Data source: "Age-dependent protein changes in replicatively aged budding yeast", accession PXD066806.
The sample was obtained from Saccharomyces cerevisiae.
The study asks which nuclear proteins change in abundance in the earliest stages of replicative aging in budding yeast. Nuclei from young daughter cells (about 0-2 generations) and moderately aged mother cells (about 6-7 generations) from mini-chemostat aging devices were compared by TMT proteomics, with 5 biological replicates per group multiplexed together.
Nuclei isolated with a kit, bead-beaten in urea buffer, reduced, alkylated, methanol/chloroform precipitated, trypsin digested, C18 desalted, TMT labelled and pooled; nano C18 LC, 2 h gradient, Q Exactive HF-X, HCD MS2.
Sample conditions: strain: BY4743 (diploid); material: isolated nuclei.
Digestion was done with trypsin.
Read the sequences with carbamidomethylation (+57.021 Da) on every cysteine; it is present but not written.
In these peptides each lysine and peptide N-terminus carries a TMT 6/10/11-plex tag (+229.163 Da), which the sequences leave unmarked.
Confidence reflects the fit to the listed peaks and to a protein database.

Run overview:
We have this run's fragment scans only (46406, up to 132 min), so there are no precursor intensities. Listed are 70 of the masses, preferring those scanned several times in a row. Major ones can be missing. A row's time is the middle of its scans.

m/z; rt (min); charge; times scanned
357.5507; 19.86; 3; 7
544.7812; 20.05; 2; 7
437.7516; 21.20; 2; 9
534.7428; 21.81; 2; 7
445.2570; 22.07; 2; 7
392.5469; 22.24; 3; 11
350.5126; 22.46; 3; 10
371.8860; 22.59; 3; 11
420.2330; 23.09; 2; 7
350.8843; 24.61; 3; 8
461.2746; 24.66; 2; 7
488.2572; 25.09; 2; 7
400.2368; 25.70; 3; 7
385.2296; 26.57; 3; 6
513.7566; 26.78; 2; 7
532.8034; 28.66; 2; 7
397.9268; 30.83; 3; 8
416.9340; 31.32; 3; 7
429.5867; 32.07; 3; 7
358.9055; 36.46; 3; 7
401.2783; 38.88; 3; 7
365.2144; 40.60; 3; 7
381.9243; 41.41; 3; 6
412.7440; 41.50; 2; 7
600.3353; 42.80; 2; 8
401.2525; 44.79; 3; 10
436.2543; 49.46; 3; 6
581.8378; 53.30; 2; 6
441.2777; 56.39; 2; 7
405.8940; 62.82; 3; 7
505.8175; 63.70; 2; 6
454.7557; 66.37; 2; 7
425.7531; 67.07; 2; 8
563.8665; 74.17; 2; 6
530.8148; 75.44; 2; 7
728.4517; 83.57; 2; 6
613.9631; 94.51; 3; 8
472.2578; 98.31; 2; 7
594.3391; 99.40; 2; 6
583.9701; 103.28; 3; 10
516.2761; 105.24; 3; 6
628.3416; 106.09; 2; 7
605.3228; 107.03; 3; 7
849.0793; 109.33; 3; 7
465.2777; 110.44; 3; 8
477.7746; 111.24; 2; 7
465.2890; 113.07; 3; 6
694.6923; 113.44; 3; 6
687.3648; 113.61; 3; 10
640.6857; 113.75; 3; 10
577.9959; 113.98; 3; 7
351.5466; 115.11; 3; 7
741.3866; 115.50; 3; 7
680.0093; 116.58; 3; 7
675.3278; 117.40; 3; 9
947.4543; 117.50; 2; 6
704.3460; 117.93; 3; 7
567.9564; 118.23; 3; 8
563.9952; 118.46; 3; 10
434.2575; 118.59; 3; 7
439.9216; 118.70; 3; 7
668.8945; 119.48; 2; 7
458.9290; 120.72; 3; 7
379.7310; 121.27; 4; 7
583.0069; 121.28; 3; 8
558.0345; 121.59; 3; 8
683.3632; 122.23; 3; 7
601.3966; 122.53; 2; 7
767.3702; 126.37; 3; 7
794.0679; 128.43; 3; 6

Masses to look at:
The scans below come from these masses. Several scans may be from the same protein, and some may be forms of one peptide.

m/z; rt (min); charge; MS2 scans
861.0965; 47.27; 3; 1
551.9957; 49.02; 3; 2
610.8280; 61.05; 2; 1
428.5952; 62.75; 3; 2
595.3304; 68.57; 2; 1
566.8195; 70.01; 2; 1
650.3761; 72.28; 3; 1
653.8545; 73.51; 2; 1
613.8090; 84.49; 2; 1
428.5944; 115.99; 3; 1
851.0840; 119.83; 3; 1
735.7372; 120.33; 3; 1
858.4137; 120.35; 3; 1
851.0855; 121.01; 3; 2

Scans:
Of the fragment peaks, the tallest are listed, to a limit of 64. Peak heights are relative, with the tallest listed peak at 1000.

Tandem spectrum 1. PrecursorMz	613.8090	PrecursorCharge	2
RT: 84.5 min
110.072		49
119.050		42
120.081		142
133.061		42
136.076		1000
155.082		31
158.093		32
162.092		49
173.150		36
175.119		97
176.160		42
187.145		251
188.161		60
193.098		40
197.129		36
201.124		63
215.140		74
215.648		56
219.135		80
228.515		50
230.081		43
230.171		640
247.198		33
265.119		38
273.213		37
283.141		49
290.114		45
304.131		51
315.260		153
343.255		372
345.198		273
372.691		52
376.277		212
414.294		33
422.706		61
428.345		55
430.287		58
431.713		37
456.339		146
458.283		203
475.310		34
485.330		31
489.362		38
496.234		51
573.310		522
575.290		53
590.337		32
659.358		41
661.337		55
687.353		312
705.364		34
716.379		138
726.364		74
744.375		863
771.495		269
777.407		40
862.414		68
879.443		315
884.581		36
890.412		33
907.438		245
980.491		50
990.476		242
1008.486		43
Best candidate: DIDNGYTLS - 0.99
Identified fragments:
110.072		49 (?)
119.050		42 (?)
120.081		142 (?)
133.061		42 (?)
136.076		1000 (imm(Y))
155.082		31 (?)
158.093		32 (?)
162.092		49 (?)
173.150		36 (?)
175.119		97 (?)
176.160		42 (?)
187.145		251 (int. TL-28)
188.161		60 (?)
193.098		40 (?)
197.129		36 (int. TL-18)
201.124		63 (y2-18)
215.140		74 (int. TL)
215.648		56 (?)
219.135		80 (y2)
228.515		50 (?)
230.081		43 (?)
230.171		640 (whole tag)
247.198		33 (?)
265.119		38 (int. YT)
273.213		37 (?)
283.141		49 (?)
290.114		45 (?)
304.131		51 (?)
315.260		153 (?)
343.255		372 (?)
345.198		273 (b1)
372.691		52 (?)
376.277		212 (?)
414.294		33 (?)
422.706		61 (?)
428.345		55 (?)
430.287		58 (a2)
431.713		37 (?)
456.339		146 (?)
458.283		203 (b2)
475.310		34 (?)
485.330		31 (?)
489.362		38 (?)
496.234		51 (?)
573.310		522 (b3)
575.290		53 (?)
590.337		32 (?)
659.358		41 (a4)
661.337		55 (?)
687.353		312 (b4)
705.364		34 (?)
716.379		138 (a5)
726.364		74 (b5-18)
744.375		863 (b5)
771.495		269 (?)
777.407		40 (?)
862.414		68 (?)
879.443		315 (a6)
884.581		36 (?)
890.412		33 (b6-17)
907.438		245 (b6)
980.491		50 (a7)
990.476		242 (b7-18)
1008.486		43 (b7)

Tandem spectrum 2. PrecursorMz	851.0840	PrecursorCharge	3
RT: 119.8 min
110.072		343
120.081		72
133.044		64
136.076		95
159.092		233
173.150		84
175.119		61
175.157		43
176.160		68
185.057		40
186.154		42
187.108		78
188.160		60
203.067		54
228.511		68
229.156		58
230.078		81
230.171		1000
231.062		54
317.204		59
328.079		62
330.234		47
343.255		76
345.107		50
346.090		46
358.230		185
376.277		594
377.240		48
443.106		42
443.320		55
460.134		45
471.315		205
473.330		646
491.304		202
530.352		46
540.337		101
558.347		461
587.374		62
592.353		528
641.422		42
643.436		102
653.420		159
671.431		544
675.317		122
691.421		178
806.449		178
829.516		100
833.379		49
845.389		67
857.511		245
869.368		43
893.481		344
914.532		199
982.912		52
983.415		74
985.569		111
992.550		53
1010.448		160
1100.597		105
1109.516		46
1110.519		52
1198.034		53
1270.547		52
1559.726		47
Best candidate: QLSLWGADNDDDVSDVTDK - 0.99
Identified fragments:
110.072		343 (?)
120.081		72 (?)
133.044		64 (?)
136.076		95 (?)
159.092		233 (imm(W))
173.150		84 (?)
175.119		61 (?)
175.157		43 (?)
176.160		68 (?)
185.057		40 (int. SD-18)
186.154		42 (?)
187.108		78 (int. VS)
188.160		60 (?)
203.067		54 (int. SD)
228.511		68 (?)
229.156		58 (?)
230.078		81 (int. DN)
230.171		1000 (whole tag)
231.062		54 (int. DD)
317.204		59 (?)
328.079		62 (?)
330.234		47 (a1)
343.255		76 (?)
345.107		50 (int. DND)
346.090		46 (int. DDD)
358.230		185 (b1)
376.277		594 (y1)
377.240		48 (?)
443.106		42 (?)
443.320		55 (a2)
460.134		45 (int. DNDD)
471.315		205 (b2)
473.330		646 (?)
491.304		202 (y2)
530.352		46 (a3)
540.337		101 (b3-18)
558.347		461 (b3)
587.374		62 (?)
592.353		528 (y3)
641.422		42 (?)
643.436		102 (a4)
653.420		159 (b4-18)
671.431		544 (b4)
675.317		122 (?)
691.421		178 (y4)
806.449		178 (y5)
829.516		100 (a5)
833.379		49 (?)
845.389		67 (?)
857.511		245 (b5)
869.368		43 (?)
893.481		344 (y6)
914.532		199 (b6)
982.912		52 (?)
983.415		74 (?)
985.569		111 (b7)
992.550		53 (y7)
1010.448		160 (?)
1100.597		105 (b8)
1109.516		46 (?)
1110.519		52 (?)
1198.034		53 (?)
1270.547		52 (?)
1559.726		47 (b12)

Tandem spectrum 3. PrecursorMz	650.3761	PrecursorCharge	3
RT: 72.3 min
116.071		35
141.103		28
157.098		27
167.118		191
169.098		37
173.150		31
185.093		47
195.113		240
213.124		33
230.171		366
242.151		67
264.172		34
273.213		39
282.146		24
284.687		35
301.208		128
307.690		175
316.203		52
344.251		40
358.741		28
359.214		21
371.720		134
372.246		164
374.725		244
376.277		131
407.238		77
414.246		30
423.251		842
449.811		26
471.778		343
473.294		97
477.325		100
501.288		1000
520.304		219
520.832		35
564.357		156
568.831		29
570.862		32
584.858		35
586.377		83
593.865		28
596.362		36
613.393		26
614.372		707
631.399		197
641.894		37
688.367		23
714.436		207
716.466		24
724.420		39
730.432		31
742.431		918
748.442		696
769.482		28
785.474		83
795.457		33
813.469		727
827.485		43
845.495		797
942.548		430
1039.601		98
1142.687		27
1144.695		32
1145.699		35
Best candidate: AAELQAPPPPPSSTK - 0.99
Identified fragments:
116.071		35 (?)
141.103		28 (int. AP-28)
157.098		27 (int. PS-28)
167.118		191 (int. PP-28)
169.098		37 (int. AP)
173.150		31 (?)
185.093		47 (int. PS)
195.113		240 (int. PP)
213.124		33 (?)
230.171		366 (whole tag)
242.151		67 (int. LQ)
264.172		34 (?)
273.213		39 (a1)
282.146		24 (int. PPS)
284.687		35 (?)
301.208		128 (b1)
307.690		175 (?)
316.203		52 (?)
344.251		40 (a2)
358.741		28 (?)
359.214		21 (?)
371.720		134 (?)
372.246		164 (b2)
374.725		244 (y5^2)
376.277		131 (y1)
407.238		77 (?)
414.246		30 (y6-18^2)
423.251		842 (y6^2)
449.811		26 (?)
471.778		343 (y7^2)
473.294		97 (a3)
477.325		100 (y2)
501.288		1000 (b3)
520.304		219 (y8^2)
520.832		35 (?)
564.357		156 (y3)
568.831		29 (y9^2)
570.862		32 (?)
584.858		35 (?)
586.377		83 (a4)
593.865		28 (?)
596.362		36 (b4-18)
613.393		26 (?)
614.372		707 (b4)
631.399		197 (?)
641.894		37 (?)
688.367		23 (?)
714.436		207 (a5)
716.466		24 (?)
724.420		39 (b5-18)
730.432		31 (y5-18)
742.431		918 (b5)
748.442		696 (y5)
769.482		28 (?)
785.474		83 (a6)
795.457		33 (b6-18)
813.469		727 (b6)
827.485		43 (y6-18)
845.495		797 (y6)
942.548		430 (y7)
1039.601		98 (y8)
1142.687		27 (?)
1144.695		32 (?)
1145.699		35 (?)

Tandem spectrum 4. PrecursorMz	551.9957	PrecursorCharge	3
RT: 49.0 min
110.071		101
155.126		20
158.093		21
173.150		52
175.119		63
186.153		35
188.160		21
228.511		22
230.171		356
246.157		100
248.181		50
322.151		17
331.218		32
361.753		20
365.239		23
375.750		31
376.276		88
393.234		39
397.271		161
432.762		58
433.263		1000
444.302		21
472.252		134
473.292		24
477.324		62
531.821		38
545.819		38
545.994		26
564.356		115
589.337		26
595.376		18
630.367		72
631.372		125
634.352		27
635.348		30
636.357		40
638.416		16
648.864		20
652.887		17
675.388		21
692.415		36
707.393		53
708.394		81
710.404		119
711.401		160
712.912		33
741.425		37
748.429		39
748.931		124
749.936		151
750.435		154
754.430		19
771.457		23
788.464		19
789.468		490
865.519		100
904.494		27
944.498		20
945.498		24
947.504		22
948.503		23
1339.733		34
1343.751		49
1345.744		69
Best candidate: YKDPQSTK - 0.99
Identified fragments:
110.071		101 (?)
155.126		20 (?)
158.093		21 (?)
173.150		52 (?)
175.119		63 (?)
186.153		35 (?)
188.160		21 (?)
228.511		22 (?)
230.171		356 (whole tag)
246.157		100 (?)
248.181		50 (?)
322.151		17 (?)
331.218		32 (?)
361.753		20 (?)
365.239		23 (a1)
375.750		31 (b2^2)
376.276		88 (y1)
393.234		39 (b1)
397.271		161 (?)
432.762		58 (?)
433.263		1000 (b3^2)
444.302		21 (?)
472.252		134 (?)
473.292		24 (int. KD)
477.324		62 (y2)
531.821		38 (?)
545.819		38 (b5^2)
545.994		26 (precursor-18^3)
564.356		115 (y3)
589.337		26 (b6^2)
595.376		18 (?)
630.367		72 (?)
631.372		125 (?)
634.352		27 (?)
635.348		30 (?)
636.357		40 (?)
638.416		16 (?)
648.864		20 (?)
652.887		17 (?)
675.388		21 (y4-17)
692.415		36 (y4)
707.393		53 (?)
708.394		81 (?)
710.404		119 (?)
711.401		160 (?)
712.912		33 (?)
741.425		37 (?)
748.429		39 (?)
748.931		124 (?)
749.936		151 (?)
750.435		154 (?)
754.430		19 (?)
771.457		23 (y5-18)
788.464		19 (?)
789.468		490 (y5)
865.519		100 (b3)
904.494		27 (y6)
944.498		20 (?)
945.498		24 (?)
947.504		22 (?)
948.503		23 (?)
1339.733		34 (?)
1343.751		49 (?)
1345.744		69 (?)

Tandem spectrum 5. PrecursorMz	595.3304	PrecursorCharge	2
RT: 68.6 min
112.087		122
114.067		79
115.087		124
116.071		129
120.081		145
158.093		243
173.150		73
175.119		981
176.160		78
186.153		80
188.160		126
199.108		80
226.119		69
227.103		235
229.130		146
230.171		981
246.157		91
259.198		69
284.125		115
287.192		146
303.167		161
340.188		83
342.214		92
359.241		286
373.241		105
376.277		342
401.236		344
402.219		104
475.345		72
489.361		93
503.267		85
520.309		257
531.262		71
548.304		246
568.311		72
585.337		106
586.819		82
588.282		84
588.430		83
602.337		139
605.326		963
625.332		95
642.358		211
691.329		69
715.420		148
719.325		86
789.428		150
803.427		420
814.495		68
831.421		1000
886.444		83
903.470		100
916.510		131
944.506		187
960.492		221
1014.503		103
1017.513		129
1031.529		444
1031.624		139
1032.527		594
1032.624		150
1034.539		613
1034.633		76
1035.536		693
Best candidate: GNFGPELAR - 0.99
Identified fragments:
112.087		122 (imm(R-17))
114.067		79 (?)
115.087		124 (?)
116.071		129 (?)
120.081		145 (imm(F))
158.093		243 (y1-17)
173.150		73 (?)
175.119		981 (y1)
176.160		78 (?)
186.153		80 (?)
188.160		126 (?)
199.108		80 (int. PE-28)
226.119		69 (?)
227.103		235 (int. PE)
229.130		146 (y2-17)
230.171		981 (whole tag)
246.157		91 (y2)
259.198		69 (a1)
284.125		115 (int. GPE)
287.192		146 (b1)
303.167		161 (?)
340.188		83 (int. PEL)
342.214		92 (y3-17)
359.241		286 (y3)
373.241		105 (a2)
376.277		342 (?)
401.236		344 (b2)
402.219		104 (?)
475.345		72 (?)
489.361		93 (?)
503.267		85 (?)
520.309		257 (a3)
531.262		71 (?)
548.304		246 (b3)
568.311		72 (y5-17)
585.337		106 (y5)
586.819		82 (precursor-17^2)
588.282		84 (?)
588.430		83 (?)
602.337		139 (?)
605.326		963 (b4)
625.332		95 (y6-17)
642.358		211 (y6)
691.329		69 (?)
715.420		148 (?)
719.325		86 (?)
789.428		150 (y7)
803.427		420 (a6)
814.495		68 (?)
831.421		1000 (b6)
886.444		83 (y8-17)
903.470		100 (y8)
916.510		131 (a7)
944.506		187 (b7)
960.492		221 (?)
1014.503		103 (?)
1017.513		129 (?)
1031.529		444 (?)
1031.624		139 (?)
1032.527		594 (?)
1032.624		150 (?)
1034.539		613 (?)
1034.633		76 (?)
1035.536		693 (?)

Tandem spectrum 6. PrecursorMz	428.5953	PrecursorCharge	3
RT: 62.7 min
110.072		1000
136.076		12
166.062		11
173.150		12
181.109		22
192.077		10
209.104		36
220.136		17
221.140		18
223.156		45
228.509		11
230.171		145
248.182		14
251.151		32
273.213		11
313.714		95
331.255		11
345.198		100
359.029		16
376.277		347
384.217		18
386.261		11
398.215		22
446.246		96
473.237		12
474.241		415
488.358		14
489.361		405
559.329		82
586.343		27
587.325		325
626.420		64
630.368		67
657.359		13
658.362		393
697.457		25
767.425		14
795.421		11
Best candidate: DEIAHLK - 0.99
Identified fragments:
110.072		1000 (imm(H))
136.076		12 (?)
166.062		11 (?)
173.150		12 (?)
181.109		22 (int. AH-28)
192.077		10 (?)
209.104		36 (int. AH)
220.136		17 (?)
221.140		18 (?)
223.156		45 (int. HL-28)
228.509		11 (?)
230.171		145 (whole tag)
248.182		14 (?)
251.151		32 (int. HL)
273.213		11 (?)
313.714		95 (y3^2)
331.255		11 (?)
345.198		100 (b1)
359.029		16 (?)
376.277		347 (y1)
384.217		18 (?)
386.261		11 (?)
398.215		22 (b5^2)
446.246		96 (a2)
473.237		12 (?)
474.241		415 (b2)
488.358		14 (?)
489.361		405 (y2)
559.329		82 (a3)
586.343		27 (?)
587.325		325 (b3)
626.420		64 (y3)
630.368		67 (a4)
657.359		13 (?)
658.362		393 (b4)
697.457		25 (y4)
767.425		14 (a5)
795.421		11 (b5)

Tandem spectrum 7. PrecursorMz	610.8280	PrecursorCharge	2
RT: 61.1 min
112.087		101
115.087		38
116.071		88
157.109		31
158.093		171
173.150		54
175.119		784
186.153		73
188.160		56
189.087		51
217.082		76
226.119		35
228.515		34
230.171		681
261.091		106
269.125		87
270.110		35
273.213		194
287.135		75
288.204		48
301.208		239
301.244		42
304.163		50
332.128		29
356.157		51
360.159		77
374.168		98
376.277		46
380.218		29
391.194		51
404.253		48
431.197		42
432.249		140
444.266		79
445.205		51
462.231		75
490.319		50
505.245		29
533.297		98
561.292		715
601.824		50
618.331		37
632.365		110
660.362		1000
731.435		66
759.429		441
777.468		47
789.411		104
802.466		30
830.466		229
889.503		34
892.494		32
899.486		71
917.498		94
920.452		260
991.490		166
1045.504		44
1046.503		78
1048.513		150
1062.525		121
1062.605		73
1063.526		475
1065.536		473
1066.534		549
Best candidate: AMEVVASER - 0.99
Identified fragments:
112.087		101 (imm(R-17))
115.087		38 (?)
116.071		88 (?)
157.109		31 (y1-18)
158.093		171 (y1-17)
173.150		54 (?)
175.119		784 (y1)
186.153		73 (?)
188.160		56 (?)
189.087		51 (int. SE-28)
217.082		76 (int. SE)
226.119		35 (?)
228.515		34 (?)
230.171		681 (whole tag)
261.091		106 (int. ME)
269.125		87 (?)
270.110		35 (?)
273.213		194 (a1)
287.135		75 (y2-17)
288.204		48 (?)
301.208		239 (b1)
301.244		42 (?)
304.163		50 (y2)
332.128		29 (?)
356.157		51 (?)
360.159		77 (int. MEV)
374.168		98 (y3-17)
376.277		46 (?)
380.218		29 (?)
391.194		51 (y3)
404.253		48 (a2)
431.197		42 (?)
432.249		140 (b2)
444.266		79 (?)
445.205		51 (y4-17)
462.231		75 (y4)
490.319		50 (?)
505.245		29 (?)
533.297		98 (a3)
561.292		715 (b3)
601.824		50 (precursor-18^2)
618.331		37 (?)
632.365		110 (a4)
660.362		1000 (b4)
731.435		66 (a5)
759.429		441 (b5)
777.468		47 (?)
789.411		104 (y7)
802.466		30 (a6)
830.466		229 (b6)
889.503		34 (a7)
892.494		32 (?)
899.486		71 (b7-18)
917.498		94 (b7)
920.452		260 (y8)
991.490		166 (?)
1045.504		44 (?)
1046.503		78 (?)
1048.513		150 (?)
1062.525		121 (?)
1062.605		73 (?)
1063.526		475 (?)
1065.536		473 (?)
1066.534		549 (?)

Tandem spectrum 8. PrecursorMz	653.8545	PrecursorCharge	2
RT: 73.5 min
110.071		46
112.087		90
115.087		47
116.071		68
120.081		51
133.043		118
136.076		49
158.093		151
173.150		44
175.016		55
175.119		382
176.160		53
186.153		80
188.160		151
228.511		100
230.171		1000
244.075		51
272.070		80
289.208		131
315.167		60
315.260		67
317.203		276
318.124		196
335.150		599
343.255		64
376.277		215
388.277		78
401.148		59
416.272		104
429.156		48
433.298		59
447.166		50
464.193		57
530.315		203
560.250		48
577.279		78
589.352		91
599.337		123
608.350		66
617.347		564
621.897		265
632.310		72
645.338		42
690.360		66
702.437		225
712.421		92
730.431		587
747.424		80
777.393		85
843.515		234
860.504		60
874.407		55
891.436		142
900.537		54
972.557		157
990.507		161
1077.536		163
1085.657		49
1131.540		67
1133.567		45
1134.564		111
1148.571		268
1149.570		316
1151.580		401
Best candidate: SVNSLIECR - 0.99
Identified fragments:
110.071		46 (?)
112.087		90 (imm(R-17))
115.087		47 (?)
116.071		68 (?)
120.081		51 (?)
133.043		118 (imm(C(cam)))
136.076		49 (?)
158.093		151 (y1-17)
173.150		44 (?)
175.016		55 (?)
175.119		382 (y1)
176.160		53 (?)
186.153		80 (?)
188.160		151 (?)
228.511		100 (?)
230.171		1000 (whole tag)
244.075		51 (?)
272.070		80 (?)
289.208		131 (a1)
315.167		60 (int. NSL)
315.260		67 (?)
317.203		276 (b1)
318.124		196 (y2-17)
335.150		599 (y2)
343.255		64 (?)
376.277		215 (?)
388.277		78 (a2)
401.148		59 (?)
416.272		104 (b2)
429.156		48 (?)
433.298		59 (?)
447.166		50 (y3-17)
464.193		57 (y3)
530.315		203 (b3)
560.250		48 (y4-17)
577.279		78 (y4)
589.352		91 (a4)
599.337		123 (b4-18)
608.350		66 (?)
617.347		564 (b4)
621.897		265 (?)
632.310		72 (?)
645.338		42 (precursor-17^2)
690.360		66 (y5)
702.437		225 (a5)
712.421		92 (b5-18)
730.431		587 (b5)
747.424		80 (?)
777.393		85 (y6)
843.515		234 (b6)
860.504		60 (?)
874.407		55 (y7-17)
891.436		142 (y7)
900.537		54 (?)
972.557		157 (b7)
990.507		161 (y8)
1077.536		163 (?)
1085.657		49 (?)
1131.540		67 (?)
1133.567		45 (?)
1134.564		111 (?)
1148.571		268 (?)
1149.570		316 (?)
1151.580		401 (?)

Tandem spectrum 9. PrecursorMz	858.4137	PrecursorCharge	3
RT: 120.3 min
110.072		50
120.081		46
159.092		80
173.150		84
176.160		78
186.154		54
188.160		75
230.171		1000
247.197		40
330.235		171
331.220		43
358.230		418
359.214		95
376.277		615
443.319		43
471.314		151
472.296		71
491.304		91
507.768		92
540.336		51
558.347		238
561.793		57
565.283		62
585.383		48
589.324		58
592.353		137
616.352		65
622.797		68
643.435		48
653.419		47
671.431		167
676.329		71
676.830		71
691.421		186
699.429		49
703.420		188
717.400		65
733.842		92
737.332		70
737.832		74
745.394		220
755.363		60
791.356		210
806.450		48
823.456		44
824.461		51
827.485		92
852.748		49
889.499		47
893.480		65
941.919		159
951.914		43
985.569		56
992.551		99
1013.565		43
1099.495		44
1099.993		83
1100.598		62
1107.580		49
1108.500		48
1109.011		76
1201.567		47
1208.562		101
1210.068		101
Compared with scan 2, the neutral mass is about 21.99 Da heavier. Recurring here: scan 2's b8, y1, y2, y3, y4, y5, y6 and y7.
Best candidate: QLSLWGADNDDDVSDVTDK, carrying a sodium ion in place of a proton (+21.982 Da) at an undetermined site - 0.90
Identified fragments:
110.072		50 (?)
120.081		46 (?)
159.092		80 (imm(W))
173.150		84 (?)
176.160		78 (?)
186.154		54 (?)
188.160		75 (?)
230.171		1000 (whole tag)
247.197		40 (?)
330.235		171 (a1)
331.220		43 (?)
358.230		418 (b1)
359.214		95 (?)
376.277		615 (y1)
443.319		43 (a2)
471.314		151 (b2)
472.296		71 (?)
491.304		91 (y2)
507.768		92 (?)
540.336		51 (b3-18)
558.347		238 (b3)
561.793		57 (?)
565.283		62 (?)
585.383		48 (?)
589.324		58 (?)
592.353		137 (y3)
616.352		65 (?)
622.797		68 (?)
643.435		48 (a4)
653.419		47 (b4-18)
671.431		167 (b4)
676.329		71 (?)
676.830		71 (?)
691.421		186 (y4)
699.429		49 (?)
703.420		188 (?)
717.400		65 (?)
733.842		92 (?)
737.332		70 (y11^2)
737.832		74 (y11^2+i)
745.394		220 (?)
755.363		60 (?)
791.356		210 (?)
806.450		48 (y5)
823.456		44 (?)
824.461		51 (?)
827.485		92 (?)
852.748		49 (precursor-17^3)
889.499		47 (?)
893.480		65 (y6)
941.919		159 (?)
951.914		43 (y15^2)
985.569		56 (b7)
992.551		99 (y7)
1013.565		43 (?)
1099.495		44 (?)
1099.993		83 (y18-17^2)
1100.598		62 (b8)
1107.580		49 (y8)
1108.500		48 (?)
1109.011		76 (?)
1201.567		47 (?)
1208.562		101 (?)
1210.068		101 (?)

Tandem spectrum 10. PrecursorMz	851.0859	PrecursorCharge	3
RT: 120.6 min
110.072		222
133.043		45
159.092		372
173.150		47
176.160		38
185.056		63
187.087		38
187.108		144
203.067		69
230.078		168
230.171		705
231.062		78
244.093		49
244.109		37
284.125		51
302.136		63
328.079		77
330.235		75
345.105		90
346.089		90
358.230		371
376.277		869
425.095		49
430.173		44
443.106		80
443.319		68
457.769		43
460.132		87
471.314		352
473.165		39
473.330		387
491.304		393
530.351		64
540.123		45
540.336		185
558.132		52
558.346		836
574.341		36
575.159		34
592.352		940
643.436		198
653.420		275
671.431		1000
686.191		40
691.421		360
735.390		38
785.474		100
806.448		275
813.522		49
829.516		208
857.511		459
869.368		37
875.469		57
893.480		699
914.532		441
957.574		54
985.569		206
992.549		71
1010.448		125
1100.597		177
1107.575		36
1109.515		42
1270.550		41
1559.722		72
Same precursor as scan 2. Shared peaks include that scan's b12, y1, y2, y3, y4, y5, y6 and y7.
Best candidate: QLSLWGADNDDDVSDVTDK - 0.99
Identified fragments:
110.072		222 (?)
133.043		45 (?)
159.092		372 (imm(W))
173.150		47 (?)
176.160		38 (?)
185.056		63 (int. SD-18)
187.087		38 (?)
187.108		144 (int. VS)
203.067		69 (int. SD)
230.078		168 (int. DN)
230.171		705 (whole tag)
231.062		78 (int. DD)
244.093		49 (int. GAD)
244.109		37 (int. WG)
284.125		51 (int. DVS-18)
302.136		63 (int. DVS)
328.079		77 (?)
330.235		75 (a1)
345.105		90 (int. DND)
346.089		90 (int. DDD)
358.230		371 (b1)
376.277		869 (y1)
425.095		49 (?)
430.173		44 (int. WGAD)
443.106		80 (?)
443.319		68 (a2)
457.769		43 (?)
460.132		87 (int. DNDD)
471.314		352 (b2)
473.165		39 (?)
473.330		387 (?)
491.304		393 (y2)
530.351		64 (a3)
540.123		45 (?)
540.336		185 (b3-18)
558.132		52 (?)
558.346		836 (b3)
574.341		36 (y3-18)
575.159		34 (?)
592.352		940 (y3)
643.436		198 (a4)
653.420		275 (b4-18)
671.431		1000 (b4)
686.191		40 (?)
691.421		360 (y4)
735.390		38 (?)
785.474		100 (?)
806.448		275 (y5)
813.522		49 (?)
829.516		208 (a5)
857.511		459 (b5)
869.368		37 (?)
875.469		57 (y6-18)
893.480		699 (y6)
914.532		441 (b6)
957.574		54 (a7)
985.569		206 (b7)
992.549		71 (y7)
1010.448		125 (?)
1100.597		177 (b8)
1107.575		36 (y8)
1109.515		42 (?)
1270.550		41 (?)
1559.722		72 (b12)

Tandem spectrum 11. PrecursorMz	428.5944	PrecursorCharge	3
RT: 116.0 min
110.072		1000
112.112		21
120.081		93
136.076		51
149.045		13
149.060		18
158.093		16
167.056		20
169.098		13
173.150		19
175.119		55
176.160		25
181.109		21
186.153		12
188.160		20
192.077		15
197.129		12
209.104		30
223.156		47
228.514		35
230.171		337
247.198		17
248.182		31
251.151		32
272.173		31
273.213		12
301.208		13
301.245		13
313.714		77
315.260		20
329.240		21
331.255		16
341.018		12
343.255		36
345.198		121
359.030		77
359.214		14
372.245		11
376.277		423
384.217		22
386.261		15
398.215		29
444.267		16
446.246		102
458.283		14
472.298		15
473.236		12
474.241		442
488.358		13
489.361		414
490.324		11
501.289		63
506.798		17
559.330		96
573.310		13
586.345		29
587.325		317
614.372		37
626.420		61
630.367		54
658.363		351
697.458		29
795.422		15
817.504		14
The same precursor as scan 6, but 53 min later. Recurring here: that scan's b4, b5, b5^2, y1, y2, y3, y3^2 and y4.
Best candidate: DEIAHLK - 0.99
Identified fragments:
110.072		1000 (imm(H))
112.112		21 (?)
120.081		93 (?)
136.076		51 (?)
149.045		13 (?)
149.060		18 (?)
158.093		16 (?)
167.056		20 (?)
169.098		13 (?)
173.150		19 (?)
175.119		55 (?)
176.160		25 (?)
181.109		21 (int. AH-28)
186.153		12 (?)
188.160		20 (?)
192.077		15 (?)
197.129		12 (?)
209.104		30 (int. AH)
223.156		47 (int. HL-28)
228.514		35 (?)
230.171		337 (whole tag)
247.198		17 (?)
248.182		31 (?)
251.151		32 (int. HL)
272.173		31 (?)
273.213		12 (?)
301.208		13 (?)
301.245		13 (?)
313.714		77 (y3^2)
315.260		20 (?)
329.240		21 (?)
331.255		16 (?)
341.018		12 (?)
343.255		36 (?)
345.198		121 (b1)
359.030		77 (?)
359.214		14 (?)
372.245		11 (?)
376.277		423 (y1)
384.217		22 (?)
386.261		15 (?)
398.215		29 (b5^2)
444.267		16 (?)
446.246		102 (a2)
458.283		14 (?)
472.298		15 (?)
473.236		12 (?)
474.241		442 (b2)
488.358		13 (?)
489.361		414 (y2)
490.324		11 (?)
501.289		63 (?)
506.798		17 (?)
559.330		96 (a3)
573.310		13 (?)
586.345		29 (?)
587.325		317 (b3)
614.372		37 (?)
626.420		61 (y3)
630.367		54 (a4)
658.363		351 (b4)
697.458		29 (y4)
795.422		15 (b5)
817.504		14 (?)

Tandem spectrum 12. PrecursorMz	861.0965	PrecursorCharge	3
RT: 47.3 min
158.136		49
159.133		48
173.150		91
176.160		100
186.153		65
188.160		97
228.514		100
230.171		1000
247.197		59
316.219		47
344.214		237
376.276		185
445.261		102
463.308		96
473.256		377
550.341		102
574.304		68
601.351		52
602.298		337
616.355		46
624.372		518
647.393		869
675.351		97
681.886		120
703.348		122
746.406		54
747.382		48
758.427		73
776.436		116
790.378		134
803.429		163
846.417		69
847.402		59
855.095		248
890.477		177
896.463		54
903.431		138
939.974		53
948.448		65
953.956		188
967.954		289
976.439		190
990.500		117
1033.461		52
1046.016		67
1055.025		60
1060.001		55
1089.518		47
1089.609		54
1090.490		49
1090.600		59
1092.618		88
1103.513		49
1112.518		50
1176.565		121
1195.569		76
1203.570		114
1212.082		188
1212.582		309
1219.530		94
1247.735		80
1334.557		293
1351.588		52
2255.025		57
Best candidate: NEETSGEGGEDKNEPSSK - 0.99
Identified fragments:
158.136		49 (?)
159.133		48 (?)
173.150		91 (?)
176.160		100 (?)
186.153		65 (?)
188.160		97 (?)
228.514		100 (?)
230.171		1000 (whole tag)
247.197		59 (?)
316.219		47 (a1)
344.214		237 (b1)
376.276		185 (y1)
445.261		102 (a2)
463.308		96 (y2)
473.256		377 (b2)
550.341		102 (y3)
574.304		68 (a3)
601.351		52 (int. KNE)
602.298		337 (b3)
616.355		46 (?)
624.372		518 (y7^2)
647.393		869 (y4)
675.351		97 (a4)
681.886		120 (y8^2)
703.348		122 (b4)
746.406		54 (y9^2)
747.382		48 (?)
758.427		73 (y5-18)
776.436		116 (y5)
790.378		134 (b5)
803.429		163 (y11^2)
846.417		69 (b12^2)
847.402		59 (b6)
855.095		248 (precursor-18^3)
890.477		177 (y6)
896.463		54 (y13^2)
903.431		138 (b13^2)
939.974		53 (y14^2)
948.448		65 (a7)
953.956		188 (?)
967.954		289 (b14^2)
976.439		190 (b7)
990.500		117 (y15^2)
1033.461		52 (b8)
1046.016		67 (y16-18^2)
1055.025		60 (y16^2)
1060.001		55 (b16^2)
1089.518		47 (?)
1089.609		54 (?)
1090.490		49 (b9)
1090.600		59 (?)
1092.618		88 (?)
1103.513		49 (b17^2)
1112.518		50 (?)
1176.565		121 (?)
1195.569		76 (?)
1203.570		114 (?)
1212.082		188 (?)
1212.582		309 (?)
1219.530		94 (b10)
1247.735		80 (y7)
1334.557		293 (b11)
1351.588		52 (?)
2255.025		57 (?)

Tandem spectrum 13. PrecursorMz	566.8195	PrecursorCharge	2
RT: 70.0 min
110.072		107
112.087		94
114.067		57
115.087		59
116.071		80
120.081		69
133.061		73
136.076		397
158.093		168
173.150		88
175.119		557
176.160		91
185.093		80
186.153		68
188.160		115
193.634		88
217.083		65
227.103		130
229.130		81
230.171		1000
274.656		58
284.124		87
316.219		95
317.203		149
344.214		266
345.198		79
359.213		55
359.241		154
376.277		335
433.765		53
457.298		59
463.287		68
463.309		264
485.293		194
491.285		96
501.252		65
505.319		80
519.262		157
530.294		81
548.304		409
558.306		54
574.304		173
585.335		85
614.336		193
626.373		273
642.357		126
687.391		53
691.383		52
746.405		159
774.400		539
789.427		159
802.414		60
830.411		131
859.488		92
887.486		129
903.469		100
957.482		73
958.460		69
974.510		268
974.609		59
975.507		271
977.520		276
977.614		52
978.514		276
Compared with scan 5, the neutral mass is about 57.02 Da lighter. Recurring here: that scan's y1, y3, y5, y6 and y7. Shifted by that mass: scan 5's b2 to 344.214 (b1 here), b3 to 491.285 (b2 here), b4 to 548.304 (b3 here), b6 to 774.400 (b5 here), b7 to 887.486 (b6 here).
Best candidate: NFGPELAR - 0.99
Identified fragments:
110.072		107 (?)
112.087		94 (imm(R-17))
114.067		57 (?)
115.087		59 (?)
116.071		80 (?)
120.081		69 (imm(F))
133.061		73 (?)
136.076		397 (?)
158.093		168 (y1-17)
173.150		88 (?)
175.119		557 (y1)
176.160		91 (?)
185.093		80 (?)
186.153		68 (?)
188.160		115 (?)
193.634		88 (?)
217.083		65 (?)
227.103		130 (?)
229.130		81 (y2-17)
230.171		1000 (whole tag)
274.656		58 (?)
284.124		87 (int. GPE)
316.219		95 (a1)
317.203		149 (?)
344.214		266 (b1)
345.198		79 (?)
359.213		55 (?)
359.241		154 (y3)
376.277		335 (?)
433.765		53 (?)
457.298		59 (?)
463.287		68 (a2)
463.309		264 (?)
485.293		194 (?)
491.285		96 (b2)
501.252		65 (?)
505.319		80 (?)
519.262		157 (?)
530.294		81 (b3-18)
548.304		409 (b3)
558.306		54 (precursor-17^2)
574.304		173 (?)
585.335		85 (y5)
614.336		193 (?)
626.373		273 (?)
642.357		126 (y6)
687.391		53 (?)
691.383		52 (?)
746.405		159 (a5)
774.400		539 (b5)
789.427		159 (y7)
802.414		60 (?)
830.411		131 (?)
859.488		92 (a6)
887.486		129 (b6)
903.469		100 (?)
957.482		73 (?)
958.460		69 (?)
974.510		268 (?)
974.609		59 (?)
975.507		271 (?)
977.520		276 (?)
977.614		52 (?)
978.514		276 (?)

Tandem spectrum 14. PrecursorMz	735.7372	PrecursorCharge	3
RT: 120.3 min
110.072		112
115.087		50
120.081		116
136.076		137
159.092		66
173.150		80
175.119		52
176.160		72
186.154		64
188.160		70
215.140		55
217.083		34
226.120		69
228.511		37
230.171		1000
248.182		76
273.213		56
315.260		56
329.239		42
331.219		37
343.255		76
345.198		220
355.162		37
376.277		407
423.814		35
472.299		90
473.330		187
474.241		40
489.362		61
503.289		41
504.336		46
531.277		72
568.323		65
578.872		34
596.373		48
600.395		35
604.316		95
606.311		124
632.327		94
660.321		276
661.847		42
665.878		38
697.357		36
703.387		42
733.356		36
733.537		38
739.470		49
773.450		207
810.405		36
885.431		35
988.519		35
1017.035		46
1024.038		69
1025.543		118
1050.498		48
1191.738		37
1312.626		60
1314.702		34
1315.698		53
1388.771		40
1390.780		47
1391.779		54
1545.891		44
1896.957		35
Best candidate: DWEPQESEELKK - 0.99
Identified fragments:
110.072		112 (?)
115.087		50 (?)
120.081		116 (?)
136.076		137 (?)
159.092		66 (imm(W))
173.150		80 (?)
175.119		52 (?)
176.160		72 (?)
186.154		64 (?)
188.160		70 (?)
215.140		55 (?)
217.083		34 (?)
226.120		69 (?)
228.511		37 (?)
230.171		1000 (whole tag)
248.182		76 (?)
273.213		56 (?)
315.260		56 (?)
329.239		42 (?)
331.219		37 (?)
343.255		76 (?)
345.198		220 (b1)
355.162		37 (int. EPQ)
376.277		407 (y1)
423.814		35 (y3^2)
472.299		90 (?)
473.330		187 (?)
474.241		40 (?)
489.362		61 (?)
503.289		41 (a2)
504.336		46 (?)
531.277		72 (b2)
568.323		65 (?)
578.872		34 (?)
596.373		48 (y6^2)
600.395		35 (int. ELK)
604.316		95 (?)
606.311		124 (?)
632.327		94 (a3)
660.321		276 (b3)
661.847		42 (?)
665.878		38 (?)
697.357		36 (?)
703.387		42 (?)
733.356		36 (?)
733.537		38 (y2)
739.470		49 (?)
773.450		207 (y9^2)
810.405		36 (?)
885.431		35 (b5)
988.519		35 (?)
1017.035		46 (?)
1024.038		69 (?)
1025.543		118 (?)
1050.498		48 (?)
1191.738		37 (y6)
1312.626		60 (?)
1314.702		34 (?)
1315.698		53 (?)
1388.771		40 (?)
1390.780		47 (?)
1391.779		54 (?)
1545.891		44 (y9)
1896.957		35 (?)

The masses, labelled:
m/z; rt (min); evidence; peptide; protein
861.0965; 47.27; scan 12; NEETSGEGGEDKNEPSSK; TIM50
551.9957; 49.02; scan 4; YKDPQSTK; LSP1
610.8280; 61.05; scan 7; AMEVVASER; LSP1
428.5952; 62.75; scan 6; DEIAHLK; LSP1
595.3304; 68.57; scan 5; GNFGPELAR; LSP1
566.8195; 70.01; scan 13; NFGPELAR; LSP1
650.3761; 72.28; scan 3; AAELQAPPPPPSSTK; LSP1
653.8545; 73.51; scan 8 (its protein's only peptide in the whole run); SVNSLIECR; RFC5 (rests on one peptide)
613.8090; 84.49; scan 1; DIDNGYTLS; TIM50
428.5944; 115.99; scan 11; DEIAHLK; LSP1
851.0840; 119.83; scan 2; QLSLWGADNDDDVSDVTDK; LSP1
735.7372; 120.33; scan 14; DWEPQESEELKK; TIM50
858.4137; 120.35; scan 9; QLSLWGADNDDDVSDVTDK, carrying a sodium ion in place of a proton (+21.982 Da) at an undetermined site; LSP1
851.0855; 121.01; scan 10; QLSLWGADNDDDVSDVTDK; LSP1

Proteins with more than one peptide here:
- Scans 1, 12 and 14: 3 peptides of Mitochondrial import inner membrane translocase subunit TIM50 (TIM50, Q02776). These scans cover residues 76-93 and 134-154 of its 476 residues.
- Scans 2, 3, 4, 5, 6, 7, 9, 10, 11 and 13: 7 peptides of Sphingolipid long chain base-responsive protein LSP1 (LSP1, Q12230). These scans cover residues 15-29, 48-56, 71-79, 85-103 and 151-165 of its 341 residues.